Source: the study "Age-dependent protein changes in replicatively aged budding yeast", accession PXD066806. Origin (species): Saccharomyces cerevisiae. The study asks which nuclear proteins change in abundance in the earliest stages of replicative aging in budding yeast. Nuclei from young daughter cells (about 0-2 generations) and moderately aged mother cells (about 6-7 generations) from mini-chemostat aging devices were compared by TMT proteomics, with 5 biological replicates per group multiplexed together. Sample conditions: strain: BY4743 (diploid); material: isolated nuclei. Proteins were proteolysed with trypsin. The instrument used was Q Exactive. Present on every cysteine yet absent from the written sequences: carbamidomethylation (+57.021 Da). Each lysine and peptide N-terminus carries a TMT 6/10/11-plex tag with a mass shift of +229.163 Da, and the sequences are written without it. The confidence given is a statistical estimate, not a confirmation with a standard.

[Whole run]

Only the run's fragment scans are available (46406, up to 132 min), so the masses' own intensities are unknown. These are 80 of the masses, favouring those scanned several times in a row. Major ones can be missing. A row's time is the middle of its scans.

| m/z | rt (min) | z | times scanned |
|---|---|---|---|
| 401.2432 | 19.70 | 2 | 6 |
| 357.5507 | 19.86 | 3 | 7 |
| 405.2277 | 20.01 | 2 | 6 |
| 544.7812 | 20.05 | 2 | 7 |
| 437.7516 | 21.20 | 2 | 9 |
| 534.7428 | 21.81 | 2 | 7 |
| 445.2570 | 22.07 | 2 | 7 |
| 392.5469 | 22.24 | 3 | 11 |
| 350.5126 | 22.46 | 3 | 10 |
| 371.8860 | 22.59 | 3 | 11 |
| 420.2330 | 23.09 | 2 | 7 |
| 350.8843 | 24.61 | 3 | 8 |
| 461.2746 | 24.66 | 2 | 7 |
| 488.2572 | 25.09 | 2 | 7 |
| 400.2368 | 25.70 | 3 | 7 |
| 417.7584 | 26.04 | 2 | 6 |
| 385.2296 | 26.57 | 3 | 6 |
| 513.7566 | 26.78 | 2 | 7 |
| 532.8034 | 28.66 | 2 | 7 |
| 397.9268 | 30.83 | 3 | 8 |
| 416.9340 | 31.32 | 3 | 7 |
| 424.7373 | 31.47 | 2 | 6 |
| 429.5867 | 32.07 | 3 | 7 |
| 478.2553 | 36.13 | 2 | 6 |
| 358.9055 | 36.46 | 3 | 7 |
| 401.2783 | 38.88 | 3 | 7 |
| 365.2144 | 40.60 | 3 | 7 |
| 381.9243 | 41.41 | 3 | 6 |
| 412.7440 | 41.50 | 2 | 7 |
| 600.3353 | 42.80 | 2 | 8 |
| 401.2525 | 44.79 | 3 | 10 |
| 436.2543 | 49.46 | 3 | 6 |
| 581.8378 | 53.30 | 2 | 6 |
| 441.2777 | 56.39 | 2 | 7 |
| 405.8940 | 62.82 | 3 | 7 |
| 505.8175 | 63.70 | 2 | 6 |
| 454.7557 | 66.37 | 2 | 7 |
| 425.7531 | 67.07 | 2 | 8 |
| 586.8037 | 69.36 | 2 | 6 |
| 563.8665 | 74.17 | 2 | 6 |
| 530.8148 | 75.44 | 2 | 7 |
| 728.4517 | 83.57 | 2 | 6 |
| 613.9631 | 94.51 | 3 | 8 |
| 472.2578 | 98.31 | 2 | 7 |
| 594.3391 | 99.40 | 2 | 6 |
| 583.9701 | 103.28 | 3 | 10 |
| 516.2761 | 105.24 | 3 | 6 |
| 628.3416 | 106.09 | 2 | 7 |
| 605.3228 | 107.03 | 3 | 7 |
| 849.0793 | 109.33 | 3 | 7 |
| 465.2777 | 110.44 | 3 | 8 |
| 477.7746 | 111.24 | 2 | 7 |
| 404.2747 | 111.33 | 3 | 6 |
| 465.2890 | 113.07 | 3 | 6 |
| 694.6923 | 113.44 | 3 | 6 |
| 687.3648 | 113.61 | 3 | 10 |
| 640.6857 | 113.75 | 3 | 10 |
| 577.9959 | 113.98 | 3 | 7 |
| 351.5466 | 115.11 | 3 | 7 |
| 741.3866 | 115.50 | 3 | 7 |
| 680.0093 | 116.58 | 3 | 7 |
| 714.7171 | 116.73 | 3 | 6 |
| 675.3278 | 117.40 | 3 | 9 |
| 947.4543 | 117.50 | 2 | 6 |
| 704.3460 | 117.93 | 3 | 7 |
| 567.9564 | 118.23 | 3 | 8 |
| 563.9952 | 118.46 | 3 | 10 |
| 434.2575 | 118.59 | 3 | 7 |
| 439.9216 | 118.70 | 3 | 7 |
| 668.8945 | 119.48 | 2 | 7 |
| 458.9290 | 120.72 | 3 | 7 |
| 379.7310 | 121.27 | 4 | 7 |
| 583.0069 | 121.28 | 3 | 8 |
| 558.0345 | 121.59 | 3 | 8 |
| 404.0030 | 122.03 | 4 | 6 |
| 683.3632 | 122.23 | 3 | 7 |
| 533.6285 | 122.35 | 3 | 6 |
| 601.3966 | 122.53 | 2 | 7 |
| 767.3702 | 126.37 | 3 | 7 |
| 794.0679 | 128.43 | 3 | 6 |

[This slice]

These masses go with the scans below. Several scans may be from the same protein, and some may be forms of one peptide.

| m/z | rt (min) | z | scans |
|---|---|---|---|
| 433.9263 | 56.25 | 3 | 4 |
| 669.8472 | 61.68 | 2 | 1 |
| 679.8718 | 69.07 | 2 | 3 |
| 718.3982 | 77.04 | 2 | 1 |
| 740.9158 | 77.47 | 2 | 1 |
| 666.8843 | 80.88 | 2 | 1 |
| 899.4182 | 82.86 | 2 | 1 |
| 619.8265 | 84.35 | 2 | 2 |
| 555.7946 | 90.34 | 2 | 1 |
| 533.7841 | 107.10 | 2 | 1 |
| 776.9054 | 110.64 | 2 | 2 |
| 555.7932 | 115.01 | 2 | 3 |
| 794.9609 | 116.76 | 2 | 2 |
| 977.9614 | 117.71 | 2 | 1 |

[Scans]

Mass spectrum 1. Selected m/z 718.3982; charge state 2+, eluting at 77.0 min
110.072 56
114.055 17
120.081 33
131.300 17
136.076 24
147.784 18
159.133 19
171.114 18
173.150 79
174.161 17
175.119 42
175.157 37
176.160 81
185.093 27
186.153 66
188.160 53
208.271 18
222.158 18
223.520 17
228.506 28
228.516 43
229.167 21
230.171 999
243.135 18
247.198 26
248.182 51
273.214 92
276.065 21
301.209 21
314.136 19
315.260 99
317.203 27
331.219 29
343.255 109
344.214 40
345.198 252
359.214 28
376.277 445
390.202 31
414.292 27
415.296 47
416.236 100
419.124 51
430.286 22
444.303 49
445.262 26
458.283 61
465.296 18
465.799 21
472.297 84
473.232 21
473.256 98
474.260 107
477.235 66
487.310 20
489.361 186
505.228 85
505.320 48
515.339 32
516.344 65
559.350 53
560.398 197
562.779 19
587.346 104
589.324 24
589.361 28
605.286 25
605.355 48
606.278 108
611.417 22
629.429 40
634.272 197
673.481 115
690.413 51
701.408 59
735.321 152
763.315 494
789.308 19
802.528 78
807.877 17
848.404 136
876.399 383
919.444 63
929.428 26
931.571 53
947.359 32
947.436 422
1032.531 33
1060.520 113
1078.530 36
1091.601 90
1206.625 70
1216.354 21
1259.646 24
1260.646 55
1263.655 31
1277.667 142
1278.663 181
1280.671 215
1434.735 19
Peak assignments: y1 +K 376.277, y2 +L 489.361, y3 +A 560.398, y4 +L 673.481, y5 +E 802.528, y6 +E 931.571, y7 +C 1091.601, b1 +D 345.198, b2 +C 505.228, b3 +E 634.272, b4 +E 763.315, b5 +L 876.399, b6 +A 947.436, b7 +L 1060.520, b6-H2O 929.428, a1 317.203, a2 477.235, a3 606.278, a4 735.321, a5 848.404, a6 919.444, a7 1032.531, internal EL 243.135, internal CEE 419.124, intact tag 230.171
Hits:
1. DCEELALK, 99%

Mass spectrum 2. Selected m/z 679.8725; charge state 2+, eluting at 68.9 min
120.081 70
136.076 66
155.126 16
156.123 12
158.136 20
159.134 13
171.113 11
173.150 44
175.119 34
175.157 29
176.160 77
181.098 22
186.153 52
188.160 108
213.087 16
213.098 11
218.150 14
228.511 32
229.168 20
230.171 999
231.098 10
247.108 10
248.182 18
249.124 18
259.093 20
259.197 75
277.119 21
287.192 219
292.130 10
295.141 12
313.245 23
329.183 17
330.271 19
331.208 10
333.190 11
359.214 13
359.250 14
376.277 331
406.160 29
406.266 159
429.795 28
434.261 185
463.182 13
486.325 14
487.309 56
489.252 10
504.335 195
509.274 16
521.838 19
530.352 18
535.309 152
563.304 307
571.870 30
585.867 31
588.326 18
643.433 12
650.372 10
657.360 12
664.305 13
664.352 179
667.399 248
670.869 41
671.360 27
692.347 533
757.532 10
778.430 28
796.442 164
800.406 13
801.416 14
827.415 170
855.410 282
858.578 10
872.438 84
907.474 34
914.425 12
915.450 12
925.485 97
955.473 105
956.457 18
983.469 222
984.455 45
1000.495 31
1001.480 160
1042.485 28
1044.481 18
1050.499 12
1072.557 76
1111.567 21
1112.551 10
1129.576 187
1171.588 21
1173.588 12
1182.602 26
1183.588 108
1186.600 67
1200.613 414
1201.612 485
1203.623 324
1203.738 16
Peak assignments: y1 +K 376.277, y2 +Q 504.335, y3 +Y 667.399, y4 +E 796.442, y5 +E 925.485, y6 +F 1072.557, b1 +G 287.192, b2 +F 434.261, b3 +E 563.304, b4 +E 692.347, b5 +Y 855.410, b6 +Q 983.469, y1-NH3 359.250, y2-H2O 486.325, y2-NH3 487.309, y3-NH3 650.372, y4-H2O 778.430, y5-H2O 907.474, a1 259.197, a2 406.266, a3 535.309, a4 664.352, a5 827.415, a6 955.473, precursor-H2O^2+ 670.869, precursor-NH3^2+ 671.360, internal EE-CO 231.098, internal FE-CO 249.124, internal EE 259.093, internal FE 277.119, internal YQ 292.130, internal FEE 406.160, Imm-F 120.081, Imm-Y 136.076, intact tag 230.171
Hits:
1. GFEEYQK, 99%

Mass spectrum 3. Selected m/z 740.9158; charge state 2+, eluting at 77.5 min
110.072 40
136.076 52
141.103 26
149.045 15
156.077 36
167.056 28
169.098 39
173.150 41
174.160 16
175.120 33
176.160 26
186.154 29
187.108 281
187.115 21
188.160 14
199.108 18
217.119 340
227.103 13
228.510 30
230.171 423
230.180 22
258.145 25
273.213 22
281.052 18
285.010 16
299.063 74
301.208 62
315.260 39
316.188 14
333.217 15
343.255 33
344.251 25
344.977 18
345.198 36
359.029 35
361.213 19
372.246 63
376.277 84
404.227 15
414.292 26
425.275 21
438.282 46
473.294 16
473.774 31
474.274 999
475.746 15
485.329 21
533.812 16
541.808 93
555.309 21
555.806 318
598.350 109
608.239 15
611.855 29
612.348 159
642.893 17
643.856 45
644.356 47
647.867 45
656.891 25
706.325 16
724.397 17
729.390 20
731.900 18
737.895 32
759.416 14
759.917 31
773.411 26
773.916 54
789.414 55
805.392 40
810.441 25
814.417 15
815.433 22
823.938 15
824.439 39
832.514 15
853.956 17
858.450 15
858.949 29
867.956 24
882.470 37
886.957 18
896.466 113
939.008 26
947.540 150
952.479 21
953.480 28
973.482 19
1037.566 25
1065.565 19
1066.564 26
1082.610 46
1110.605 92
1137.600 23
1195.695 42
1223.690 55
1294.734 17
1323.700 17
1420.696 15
Peak assignments: y2 +PA 187.108, y3 +A 258.145, b1 +M 361.213, b3 +KN 832.514, b4 +D 947.540, b4^2+ 474.274, b5 +Y 1110.605, b5^2+ 555.806, b6 +L 1223.690, b6^2+ 612.348, b7 +A 1294.734, b7^2+ 647.867, y2-H2O 169.098, a1 333.217, a5 1082.610, a6 1195.695, Imm-Y 136.076, intact tag 230.171
Hits:
1. MKNDYLAPA, 98%

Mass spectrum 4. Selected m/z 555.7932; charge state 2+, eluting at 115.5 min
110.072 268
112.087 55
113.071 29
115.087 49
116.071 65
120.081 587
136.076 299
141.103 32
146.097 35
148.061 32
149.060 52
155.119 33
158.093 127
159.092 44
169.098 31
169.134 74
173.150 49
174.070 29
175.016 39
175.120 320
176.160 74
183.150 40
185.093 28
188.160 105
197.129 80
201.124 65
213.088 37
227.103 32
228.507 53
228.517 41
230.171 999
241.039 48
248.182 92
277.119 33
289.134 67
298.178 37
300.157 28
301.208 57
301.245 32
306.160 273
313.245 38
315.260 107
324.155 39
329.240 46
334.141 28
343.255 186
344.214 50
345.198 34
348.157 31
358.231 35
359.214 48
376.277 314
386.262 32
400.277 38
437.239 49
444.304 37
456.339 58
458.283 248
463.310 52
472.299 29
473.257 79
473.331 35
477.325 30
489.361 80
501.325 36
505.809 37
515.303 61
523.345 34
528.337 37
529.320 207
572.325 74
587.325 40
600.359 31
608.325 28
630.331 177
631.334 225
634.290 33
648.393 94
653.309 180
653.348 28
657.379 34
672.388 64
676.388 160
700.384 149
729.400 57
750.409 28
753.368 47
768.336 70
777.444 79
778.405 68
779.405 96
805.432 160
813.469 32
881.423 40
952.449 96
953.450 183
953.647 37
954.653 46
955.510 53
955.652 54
Peak assignments: y1 +R 175.120, y2 +M 306.160, y5 +AFE 653.309, y6 +D 768.336, b1 +L 343.255, b2 +D 458.283, b3 +A 529.320, b4 +F 676.388, b5 +E 805.432, y1-NH3 158.093, y2-NH3 289.134, a1 315.260, a3 501.325, a4 648.393, internal DAF 334.141, internal AFE 348.157, Imm-R-NH3 112.087, Imm-F 120.081, intact tag 230.171
Hits:
1. LDAFEMR, 98%

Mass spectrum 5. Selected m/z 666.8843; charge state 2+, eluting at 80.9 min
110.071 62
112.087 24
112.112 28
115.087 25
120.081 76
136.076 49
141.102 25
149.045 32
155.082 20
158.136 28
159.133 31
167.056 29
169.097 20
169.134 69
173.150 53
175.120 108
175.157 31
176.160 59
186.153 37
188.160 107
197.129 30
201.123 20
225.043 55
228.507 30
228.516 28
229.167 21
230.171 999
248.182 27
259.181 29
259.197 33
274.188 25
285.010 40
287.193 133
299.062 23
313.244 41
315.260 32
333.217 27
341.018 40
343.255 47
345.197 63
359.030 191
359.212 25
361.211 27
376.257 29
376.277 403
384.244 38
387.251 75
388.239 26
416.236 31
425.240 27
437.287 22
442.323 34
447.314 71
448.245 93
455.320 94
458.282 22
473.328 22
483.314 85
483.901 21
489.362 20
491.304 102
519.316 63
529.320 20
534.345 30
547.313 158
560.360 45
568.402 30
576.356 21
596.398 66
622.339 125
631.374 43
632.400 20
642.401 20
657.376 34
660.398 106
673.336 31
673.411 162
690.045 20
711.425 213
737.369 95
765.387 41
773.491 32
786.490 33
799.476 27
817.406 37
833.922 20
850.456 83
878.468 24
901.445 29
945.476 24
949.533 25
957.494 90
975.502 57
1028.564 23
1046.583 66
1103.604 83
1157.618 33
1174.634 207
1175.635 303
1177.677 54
Peak assignments: y1 +K 376.277, y2 +D 491.304, y3 +M 622.339, y4 +D 737.369, y5 +L 850.456, y6 +V 949.533, y7 +P 1046.583, b1 +G 287.193, b2 +P 384.244, b3 +V 483.314, b4 +L 596.398, b5 +D 711.425, b7 +MD 957.494, y7-H2O 1028.564, a1 259.197, a3 455.320, a4 568.402, internal PVLD 425.240, intact tag 230.171
Hits:
1. GPVLDMDK, 99%

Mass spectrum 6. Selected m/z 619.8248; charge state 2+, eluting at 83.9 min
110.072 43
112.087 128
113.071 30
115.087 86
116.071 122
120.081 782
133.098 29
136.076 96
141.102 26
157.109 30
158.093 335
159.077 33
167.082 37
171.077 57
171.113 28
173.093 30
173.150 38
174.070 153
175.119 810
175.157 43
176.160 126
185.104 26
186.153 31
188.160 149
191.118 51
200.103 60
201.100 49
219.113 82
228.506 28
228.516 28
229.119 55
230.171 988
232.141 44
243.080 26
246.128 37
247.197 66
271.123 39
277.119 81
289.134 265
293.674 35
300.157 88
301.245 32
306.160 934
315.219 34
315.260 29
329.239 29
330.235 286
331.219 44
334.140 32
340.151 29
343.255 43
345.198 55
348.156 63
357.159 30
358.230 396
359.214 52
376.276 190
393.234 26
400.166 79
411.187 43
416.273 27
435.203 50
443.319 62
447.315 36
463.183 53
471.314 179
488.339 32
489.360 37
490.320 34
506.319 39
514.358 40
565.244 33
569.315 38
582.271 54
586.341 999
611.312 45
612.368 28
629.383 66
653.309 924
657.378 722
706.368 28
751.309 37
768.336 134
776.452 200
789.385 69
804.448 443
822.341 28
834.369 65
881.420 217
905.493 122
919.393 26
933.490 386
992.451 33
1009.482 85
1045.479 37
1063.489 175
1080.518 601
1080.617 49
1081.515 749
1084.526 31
Against scan 4, this peptide measures about 128.06 Da heavier. The peaks in common include scan 4's y1, y2, y5 and y6. Shifted by that mass: scan 4's b1 to 471.314 (b2 here), b2 to 586.341 (b3 here), b3 to 657.378 (b4 here), b4 to 804.448 (b5 here), b5 to 933.490 (b6 here).
Peak assignments: y1 +R 175.119, y2 +M 306.160, y3 +E 435.203, y4 +F 582.271, y5 +A 653.309, y6 +D 768.336, y7 +L 881.420, b1 +Q 358.230, b2 +L 471.314, b3 +D 586.341, b4 +A 657.378, b5 +F 804.448, b6 +E 933.490, y1-H2O 157.109, y1-NH3 158.093, y2-NH3 289.134, y4-NH3 565.244, y6-NH3 751.309, b3-NH3 569.315, a1 330.235, a2 443.319, a4 629.383, a5 776.452, a6 905.493, precursor-NH3^2+ 611.312, internal AF-CO 191.118, internal AF 219.113, internal LD 229.119, internal FE 277.119, internal LDA 300.157, internal DAF 334.140, internal AFE 348.156, internal DAFE 463.183, Imm-R-NH3 112.087, Imm-F 120.081, intact tag 230.171
Hits:
1. QLDAFEMR, 99%

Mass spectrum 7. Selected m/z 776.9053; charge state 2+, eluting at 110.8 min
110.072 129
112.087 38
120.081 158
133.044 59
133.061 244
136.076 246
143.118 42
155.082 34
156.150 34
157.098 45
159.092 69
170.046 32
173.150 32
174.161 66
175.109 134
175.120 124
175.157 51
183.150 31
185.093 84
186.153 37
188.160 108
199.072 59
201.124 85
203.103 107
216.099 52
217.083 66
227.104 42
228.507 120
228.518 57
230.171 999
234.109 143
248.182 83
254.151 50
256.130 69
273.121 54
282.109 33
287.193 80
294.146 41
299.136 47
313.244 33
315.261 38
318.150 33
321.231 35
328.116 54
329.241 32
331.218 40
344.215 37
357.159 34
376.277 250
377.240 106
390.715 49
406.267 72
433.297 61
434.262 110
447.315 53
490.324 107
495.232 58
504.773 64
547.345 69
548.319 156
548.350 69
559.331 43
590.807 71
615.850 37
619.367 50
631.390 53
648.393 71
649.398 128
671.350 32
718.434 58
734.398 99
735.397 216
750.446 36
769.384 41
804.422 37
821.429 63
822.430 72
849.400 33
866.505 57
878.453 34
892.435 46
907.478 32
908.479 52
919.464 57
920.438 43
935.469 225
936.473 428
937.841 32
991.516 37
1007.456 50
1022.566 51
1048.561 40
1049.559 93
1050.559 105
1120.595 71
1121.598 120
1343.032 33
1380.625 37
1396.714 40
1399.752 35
Peak assignments: y1 +N 133.061, y2 +T 234.109, b1 +F 377.240, b2 +L 490.324, b3 +E 619.367, b4 +D 734.398, b5 +S 821.429, b6 +N 935.469, b7 +L 1048.561, y2-H2O 216.099, y2-NH3 217.083, a6 907.478, Imm-F 120.081, intact tag 230.171
Hits:
1. FLEDSNLAVTTN, 99%

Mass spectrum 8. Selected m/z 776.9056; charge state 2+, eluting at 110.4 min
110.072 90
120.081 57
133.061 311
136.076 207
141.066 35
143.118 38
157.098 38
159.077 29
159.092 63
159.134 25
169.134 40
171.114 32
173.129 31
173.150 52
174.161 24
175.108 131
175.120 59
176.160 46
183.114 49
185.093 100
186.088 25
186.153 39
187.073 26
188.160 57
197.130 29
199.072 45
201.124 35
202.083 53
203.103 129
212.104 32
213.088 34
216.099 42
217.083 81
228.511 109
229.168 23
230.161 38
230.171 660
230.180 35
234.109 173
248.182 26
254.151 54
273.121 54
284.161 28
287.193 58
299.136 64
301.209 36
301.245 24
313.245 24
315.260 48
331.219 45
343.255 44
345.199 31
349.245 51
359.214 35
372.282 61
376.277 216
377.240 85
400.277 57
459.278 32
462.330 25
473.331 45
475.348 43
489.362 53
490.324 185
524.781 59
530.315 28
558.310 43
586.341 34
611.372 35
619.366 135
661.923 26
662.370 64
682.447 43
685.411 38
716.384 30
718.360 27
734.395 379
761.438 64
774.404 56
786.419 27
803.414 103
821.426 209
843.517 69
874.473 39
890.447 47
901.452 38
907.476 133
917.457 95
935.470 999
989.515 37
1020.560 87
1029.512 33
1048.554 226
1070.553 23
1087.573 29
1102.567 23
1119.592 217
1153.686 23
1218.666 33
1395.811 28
The same precursor as scan 7 and at about the same time. Shared peaks include that scan's b2, b3, b4, b5, b6, b7, y1 and y2.
Peak assignments: y1 +N 133.061, y2 +T 234.109, b1 +F 377.240, b2 +L 490.324, b3 +E 619.366, b4 +D 734.395, b5 +S 821.426, b6 +N 935.470, b7 +L 1048.554, b8 +A 1119.592, b9 +V 1218.666, y2-H2O 216.099, y2-NH3 217.083, b4-H2O 716.384, b5-H2O 803.414, b6-H2O 917.457, b8-NH3 1102.567, a1 349.245, a2 462.330, a6 907.476, a7 1020.560, internal AV-CO 143.118, internal AV 171.114, internal VT-CO 173.129, internal TT-CO 175.108, internal VT-H2O 183.114, internal TT-H2O 185.093, internal VT 201.124, internal SN 202.083, internal TT 203.103, Imm-F 120.081, intact tag 230.171
Hits:
1. FLEDSNLAVTTN, 99%

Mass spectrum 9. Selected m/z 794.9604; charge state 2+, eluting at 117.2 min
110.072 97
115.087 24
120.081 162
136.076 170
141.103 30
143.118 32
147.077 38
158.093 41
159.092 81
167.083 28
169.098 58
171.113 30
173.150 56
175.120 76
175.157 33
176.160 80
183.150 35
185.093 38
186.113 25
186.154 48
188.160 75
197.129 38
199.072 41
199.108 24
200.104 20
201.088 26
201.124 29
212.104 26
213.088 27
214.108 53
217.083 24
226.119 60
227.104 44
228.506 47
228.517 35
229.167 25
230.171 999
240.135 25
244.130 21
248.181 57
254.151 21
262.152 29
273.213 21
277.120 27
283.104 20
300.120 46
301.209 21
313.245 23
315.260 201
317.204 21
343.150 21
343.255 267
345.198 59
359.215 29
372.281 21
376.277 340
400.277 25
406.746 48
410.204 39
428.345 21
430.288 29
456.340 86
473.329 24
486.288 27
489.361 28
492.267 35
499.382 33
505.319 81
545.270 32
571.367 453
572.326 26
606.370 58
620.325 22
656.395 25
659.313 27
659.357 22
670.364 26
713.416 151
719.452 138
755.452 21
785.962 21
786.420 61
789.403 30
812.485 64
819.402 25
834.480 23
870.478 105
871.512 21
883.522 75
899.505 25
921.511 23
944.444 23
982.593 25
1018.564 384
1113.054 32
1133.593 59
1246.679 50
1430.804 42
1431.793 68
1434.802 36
Peak assignments: y1 +K 376.277, y2 +E 505.319, y3 +T 606.370, y4 +L 719.452, y5 +D 834.480, y6 +S 921.511, y7 +P 1018.564, y8 +D 1133.593, y9 +I 1246.679, b1 +I 343.255, b2 +I 456.340, b3 +D 571.367, b5 +PS 755.452, b6 +D 870.478, a1 315.260, a2 428.345, precursor-H2O^2+ 785.962, internal DPS 300.120, intact tag 230.171
Hits:
1. IIDPSDLTEK, 99%

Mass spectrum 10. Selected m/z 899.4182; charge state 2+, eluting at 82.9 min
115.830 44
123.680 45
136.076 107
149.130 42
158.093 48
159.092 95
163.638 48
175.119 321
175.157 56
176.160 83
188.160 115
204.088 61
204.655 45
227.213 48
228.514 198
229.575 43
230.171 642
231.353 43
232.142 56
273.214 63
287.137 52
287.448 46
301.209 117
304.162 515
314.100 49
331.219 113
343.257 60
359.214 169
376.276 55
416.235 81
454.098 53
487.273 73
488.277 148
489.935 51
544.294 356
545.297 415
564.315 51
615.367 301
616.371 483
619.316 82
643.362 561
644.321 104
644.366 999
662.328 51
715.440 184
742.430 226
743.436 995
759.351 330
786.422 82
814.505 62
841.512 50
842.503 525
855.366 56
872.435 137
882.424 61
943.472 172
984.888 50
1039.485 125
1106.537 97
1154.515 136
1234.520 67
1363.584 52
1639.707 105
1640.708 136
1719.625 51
Peak assignments: y1 +R 175.119, y2 +E 304.162, y6 855.366, y8 +IA 1039.485, y9 +D 1154.515, b1 +A 301.209, b4 +NND 644.321, b5 +D 759.351, b6 +I 872.435, b7 +A 943.472, b8 +Y 1106.537, y1-NH3 158.093, y2-NH3 287.137, a1 273.214, Imm-Y 136.076, Imm-W 159.092, intact tag 230.171
Hits:
1. ANNDDIAYWSDER, 99%

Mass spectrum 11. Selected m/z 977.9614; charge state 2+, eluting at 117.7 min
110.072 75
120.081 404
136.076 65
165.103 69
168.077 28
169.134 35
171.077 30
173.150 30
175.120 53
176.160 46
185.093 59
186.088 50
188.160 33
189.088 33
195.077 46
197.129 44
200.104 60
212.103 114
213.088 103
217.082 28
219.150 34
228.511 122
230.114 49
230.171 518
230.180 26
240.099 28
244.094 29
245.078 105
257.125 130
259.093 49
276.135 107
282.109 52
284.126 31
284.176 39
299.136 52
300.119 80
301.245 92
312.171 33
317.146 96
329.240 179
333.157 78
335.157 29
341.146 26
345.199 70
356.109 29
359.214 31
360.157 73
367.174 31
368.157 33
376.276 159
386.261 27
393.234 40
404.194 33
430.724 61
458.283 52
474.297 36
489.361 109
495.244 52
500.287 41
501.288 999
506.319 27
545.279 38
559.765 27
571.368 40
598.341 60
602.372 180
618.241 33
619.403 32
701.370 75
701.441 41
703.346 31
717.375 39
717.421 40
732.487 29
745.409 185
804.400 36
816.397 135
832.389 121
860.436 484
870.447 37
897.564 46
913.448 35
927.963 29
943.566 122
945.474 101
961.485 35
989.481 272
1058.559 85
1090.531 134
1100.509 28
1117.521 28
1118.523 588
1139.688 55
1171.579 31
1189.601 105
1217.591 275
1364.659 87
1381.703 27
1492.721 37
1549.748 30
Peak assignments: y3 +QTS 335.157, b1 +V 329.240, b2 +G 386.261, b3 +D 501.288, b4 +P 598.341, b5 +F 745.409, b6 +D 860.436, b7 +E 989.481, b8 +E 1118.523, b9 +V 1217.591, b10 +F 1364.659, b11 +Q 1492.721, b12 +G 1549.748, y2-H2O 189.088, y3-H2O 317.146, b8-H2O 1100.509, a1 301.245, a7 961.485, a8 1090.531, a9 1189.601, internal DP-CO 185.093, internal QG 186.088, internal AQ 200.104, internal QT-H2O 212.103, internal DP 213.088, internal DE-CO 217.082, internal QT 230.114, internal DE 245.078, internal QGA 257.125, internal EE 259.093, internal FQ 276.135, internal FQG 333.157, internal DPF 360.157, internal FQGA 404.194, internal PFDEE 618.241, Imm-F 120.081, intact tag 230.171
Hits:
1. VGDPFDEEVFQGAQTS, 99%

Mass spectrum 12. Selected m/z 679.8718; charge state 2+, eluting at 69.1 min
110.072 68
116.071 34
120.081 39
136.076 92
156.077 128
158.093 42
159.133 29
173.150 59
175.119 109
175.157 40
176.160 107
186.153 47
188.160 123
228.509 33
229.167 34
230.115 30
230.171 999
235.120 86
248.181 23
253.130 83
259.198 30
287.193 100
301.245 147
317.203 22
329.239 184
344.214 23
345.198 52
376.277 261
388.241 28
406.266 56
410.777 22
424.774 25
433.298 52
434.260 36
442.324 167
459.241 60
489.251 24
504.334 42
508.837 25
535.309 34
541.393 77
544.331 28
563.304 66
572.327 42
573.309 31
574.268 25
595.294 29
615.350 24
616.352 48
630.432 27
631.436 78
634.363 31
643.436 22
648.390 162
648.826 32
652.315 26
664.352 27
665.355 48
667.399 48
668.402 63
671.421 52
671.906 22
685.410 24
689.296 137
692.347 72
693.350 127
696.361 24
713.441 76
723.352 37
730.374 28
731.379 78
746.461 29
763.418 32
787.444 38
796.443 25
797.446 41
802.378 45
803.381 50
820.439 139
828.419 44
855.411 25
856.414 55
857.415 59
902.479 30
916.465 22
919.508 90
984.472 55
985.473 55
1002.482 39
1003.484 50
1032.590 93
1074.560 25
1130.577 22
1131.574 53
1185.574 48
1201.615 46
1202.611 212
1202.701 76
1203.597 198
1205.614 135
The same precursor as scan 2 and at about the same time. Recurring here: scan 2's b2, b3, b4, b5, y1, y2, y3 and y4.
Peak assignments: y1 +K 376.277, y2 +Q 504.334, y3 +Y 667.399, y4 +E 796.443, b1 +G 287.193, b2 +F 434.260, b3 +E 563.304, b4 +E 692.347, b5 +Y 855.411, a1 259.198, a2 406.266, a3 535.309, a4 664.352, Imm-F 120.081, Imm-Y 136.076, intact tag 230.171
Hits:
1. GFEEYQK, 90%

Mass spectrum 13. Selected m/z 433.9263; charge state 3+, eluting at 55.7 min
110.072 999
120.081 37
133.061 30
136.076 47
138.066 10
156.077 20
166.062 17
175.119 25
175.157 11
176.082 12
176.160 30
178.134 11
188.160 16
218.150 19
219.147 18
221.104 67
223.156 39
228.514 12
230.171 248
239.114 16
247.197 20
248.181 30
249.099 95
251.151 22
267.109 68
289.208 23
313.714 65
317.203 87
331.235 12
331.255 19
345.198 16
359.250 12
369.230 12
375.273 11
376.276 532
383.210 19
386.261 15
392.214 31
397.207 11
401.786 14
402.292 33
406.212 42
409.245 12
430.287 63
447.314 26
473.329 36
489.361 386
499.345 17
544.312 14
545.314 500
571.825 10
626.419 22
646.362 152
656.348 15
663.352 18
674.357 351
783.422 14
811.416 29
Peak assignments: y1 +K 376.276, y2 +I 489.361, y3 +H 626.419, y3^2+ 313.714, b1 +S 317.203, b2 +I 430.287, b3 +D 545.314, b4 +E 674.357, b5 +H 811.416, b5^2+ 406.212, y1-NH3 359.250, y4-H2O^2+ 369.230, b4-H2O 656.348, b5-H2O^2+ 397.207, a1 289.208, a2 402.292, a4 646.362, a5 783.422, internal HI-CO 223.156, internal EH-CO 239.114, internal EH-H2O 249.099, internal HI 251.151, internal EH 267.109, Imm-H 110.072, intact tag 230.171
Hits:
1. SIDEHIK, 99%

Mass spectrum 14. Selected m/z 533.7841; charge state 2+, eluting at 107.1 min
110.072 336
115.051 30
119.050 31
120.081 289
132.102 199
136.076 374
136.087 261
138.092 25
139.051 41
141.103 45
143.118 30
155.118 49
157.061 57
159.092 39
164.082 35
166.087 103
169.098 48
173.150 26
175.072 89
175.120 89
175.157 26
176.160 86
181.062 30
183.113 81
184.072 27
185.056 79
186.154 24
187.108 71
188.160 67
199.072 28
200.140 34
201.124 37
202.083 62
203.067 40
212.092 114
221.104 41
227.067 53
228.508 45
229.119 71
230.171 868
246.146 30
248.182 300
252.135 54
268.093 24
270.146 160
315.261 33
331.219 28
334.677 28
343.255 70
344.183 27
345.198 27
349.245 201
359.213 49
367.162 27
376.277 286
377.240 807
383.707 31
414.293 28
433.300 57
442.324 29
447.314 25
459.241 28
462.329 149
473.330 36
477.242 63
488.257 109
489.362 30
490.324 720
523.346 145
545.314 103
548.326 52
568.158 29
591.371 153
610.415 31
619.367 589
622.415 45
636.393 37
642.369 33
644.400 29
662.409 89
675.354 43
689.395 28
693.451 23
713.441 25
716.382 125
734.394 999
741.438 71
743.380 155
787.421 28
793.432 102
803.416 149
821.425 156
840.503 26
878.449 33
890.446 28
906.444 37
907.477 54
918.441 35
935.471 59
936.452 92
Against scan 7, the neutral mass is about 486.24 Da lighter. Shared peaks include that scan's b1, b2, b3, b4, b5 and b6.
Peak assignments: y1 +L 132.102, y2 +N 246.146, b1 +F 377.240, b2 +L 490.324, b3 +E 619.367, b4 +D 734.394, b5 +S 821.425, b6 +N 935.471, y2-NH3 229.119, b4-H2O 716.382, b5-H2O 803.416, b6-NH3 918.441, a1 349.245, a2 462.329, a3 591.371, a5 793.432, a6 907.477, internal DS-CO 175.072, internal SN-H2O 184.072, internal DS-H2O 185.056, internal SN 202.083, internal DS 203.067, Imm-F 120.081, intact tag 230.171
Hits:
1. FLEDSNL, 98%

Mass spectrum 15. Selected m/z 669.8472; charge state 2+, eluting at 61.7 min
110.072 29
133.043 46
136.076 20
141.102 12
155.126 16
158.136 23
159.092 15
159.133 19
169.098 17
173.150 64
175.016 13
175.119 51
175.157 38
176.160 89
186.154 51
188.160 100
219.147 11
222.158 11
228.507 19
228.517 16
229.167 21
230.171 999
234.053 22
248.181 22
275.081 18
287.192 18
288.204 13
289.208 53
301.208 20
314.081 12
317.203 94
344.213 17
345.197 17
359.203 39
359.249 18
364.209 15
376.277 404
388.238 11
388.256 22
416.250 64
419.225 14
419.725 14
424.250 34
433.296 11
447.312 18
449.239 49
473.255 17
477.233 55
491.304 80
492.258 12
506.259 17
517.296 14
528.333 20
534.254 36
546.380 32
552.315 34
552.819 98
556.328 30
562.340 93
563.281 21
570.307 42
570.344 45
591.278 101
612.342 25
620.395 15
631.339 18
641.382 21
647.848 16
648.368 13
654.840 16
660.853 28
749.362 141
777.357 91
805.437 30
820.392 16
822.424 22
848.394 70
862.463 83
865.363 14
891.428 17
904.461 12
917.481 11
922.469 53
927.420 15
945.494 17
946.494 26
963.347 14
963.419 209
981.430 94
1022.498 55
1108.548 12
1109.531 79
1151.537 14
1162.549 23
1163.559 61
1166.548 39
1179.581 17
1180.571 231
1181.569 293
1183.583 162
Peak assignments: y1 +K 376.277, y2 +D 491.304, y3 +A 562.340, y5 +GW 805.437, y6 +G 862.463, y7 +C 1022.498, b1 +S 317.203, b2 +C 477.233, b3 +G 534.254, b4 +G 591.278, b5 +W 777.357, b6 +A 848.394, b7 +D 963.419, y1-NH3 359.249, a1 289.208, a2 449.239, a3 506.259, a4 563.281, a5 749.362, internal CGG 275.081, Imm-C(cam) 133.043, Imm-W 159.092, intact tag 230.171
Hits:
1. SCGGWADK, 99%

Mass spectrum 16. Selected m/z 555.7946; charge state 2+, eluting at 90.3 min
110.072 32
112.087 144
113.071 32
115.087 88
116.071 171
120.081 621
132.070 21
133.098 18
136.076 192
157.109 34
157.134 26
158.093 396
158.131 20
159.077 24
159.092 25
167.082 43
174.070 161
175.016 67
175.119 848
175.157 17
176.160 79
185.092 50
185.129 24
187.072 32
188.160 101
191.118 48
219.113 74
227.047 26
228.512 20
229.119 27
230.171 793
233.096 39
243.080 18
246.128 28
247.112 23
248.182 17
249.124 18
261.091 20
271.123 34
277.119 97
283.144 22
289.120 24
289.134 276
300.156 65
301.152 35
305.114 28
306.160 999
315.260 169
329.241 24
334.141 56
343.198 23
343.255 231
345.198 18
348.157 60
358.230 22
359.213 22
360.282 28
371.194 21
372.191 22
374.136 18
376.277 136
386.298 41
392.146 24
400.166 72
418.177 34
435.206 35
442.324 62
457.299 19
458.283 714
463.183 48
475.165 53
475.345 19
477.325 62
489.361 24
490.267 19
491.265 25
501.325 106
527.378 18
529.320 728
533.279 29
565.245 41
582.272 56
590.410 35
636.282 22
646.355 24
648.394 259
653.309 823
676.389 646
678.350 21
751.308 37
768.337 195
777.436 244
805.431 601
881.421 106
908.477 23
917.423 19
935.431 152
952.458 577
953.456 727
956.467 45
Same precursor as scan 4, but 25 min earlier. The peaks in common include scan 4's b2, b3, b4, b5, y1, y2, y5 and y6.
Peak assignments: y1 +R 175.119, y2 +M 306.160, y3 +E 435.206, y4 +F 582.272, y5 +A 653.309, y6 +D 768.337, b1 +L 343.255, b2 +D 458.283, b3 +A 529.320, b4 +F 676.389, b5 +E 805.431, y1-H2O 157.109, y1-NH3 158.093, y2-NH3 289.134, y3-NH3 418.177, y4-NH3 565.245, y5-NH3 636.282, y6-NH3 751.308, a1 315.260, a3 501.325, a4 648.394, a5 777.436, internal DA-CO 159.077, internal DA 187.072, internal AF-CO 191.118, internal AF 219.113, internal EM-CO 233.096, internal EM-H2O 243.080, internal FE-CO 249.124, internal EM 261.091, internal FE 277.119, internal DAF 334.141, internal AFE 348.157, internal DAFE 463.183, Imm-R-NH3 112.087, Imm-F 120.081, intact tag 230.171
Hits:
1. LDAFEMR, 99%

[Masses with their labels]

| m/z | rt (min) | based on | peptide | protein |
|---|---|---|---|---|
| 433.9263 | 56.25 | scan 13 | SIDEHIK | EXG1 |
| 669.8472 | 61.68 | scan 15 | SCGGWADK | ALD5 |
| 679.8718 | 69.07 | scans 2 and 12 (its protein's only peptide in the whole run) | GFEEYQK | SUR2 (rests on one peptide) |
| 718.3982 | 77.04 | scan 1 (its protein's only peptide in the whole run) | DCEELALK | MTR4 (rests on one peptide) |
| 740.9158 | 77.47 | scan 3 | MKNDYLAPA | EXG1 |
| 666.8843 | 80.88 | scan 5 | GPVLDMDK | EXG1 |
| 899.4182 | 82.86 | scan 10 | ANNDDIAYWSDER | EXG1 |
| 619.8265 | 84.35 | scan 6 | QLDAFEMR | EXG1 |
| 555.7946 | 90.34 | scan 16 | LDAFEMR | EXG1 |
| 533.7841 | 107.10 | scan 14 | FLEDSNL | EXG1 |
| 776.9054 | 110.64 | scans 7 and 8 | FLEDSNLAVTTN | EXG1 |
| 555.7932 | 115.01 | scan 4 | LDAFEMR | EXG1 |
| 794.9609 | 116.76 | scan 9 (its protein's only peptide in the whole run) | IIDPSDLTEK | SEC12 (rests on one peptide) |
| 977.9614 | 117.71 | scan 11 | VGDPFDEEVFQGAQTS | ALD5 |

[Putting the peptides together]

- Scans 3, 4, 5, 6, 7, 8, 10, 13, 14 and 16: 8 peptides of Glucan 1,3-beta-glucosidase I/II (EXG1, P23776). These scans cover residues 195-206, 235-251, 308-314, 373-385 and 396-403 of its 448 residues.
- Scans 11 and 15: 2 peptides of Aldehyde dehydrogenase 5, mitochondrial (ALD5, P40047). These scans cover residues 152-159 and 351-366 of its 520 residues.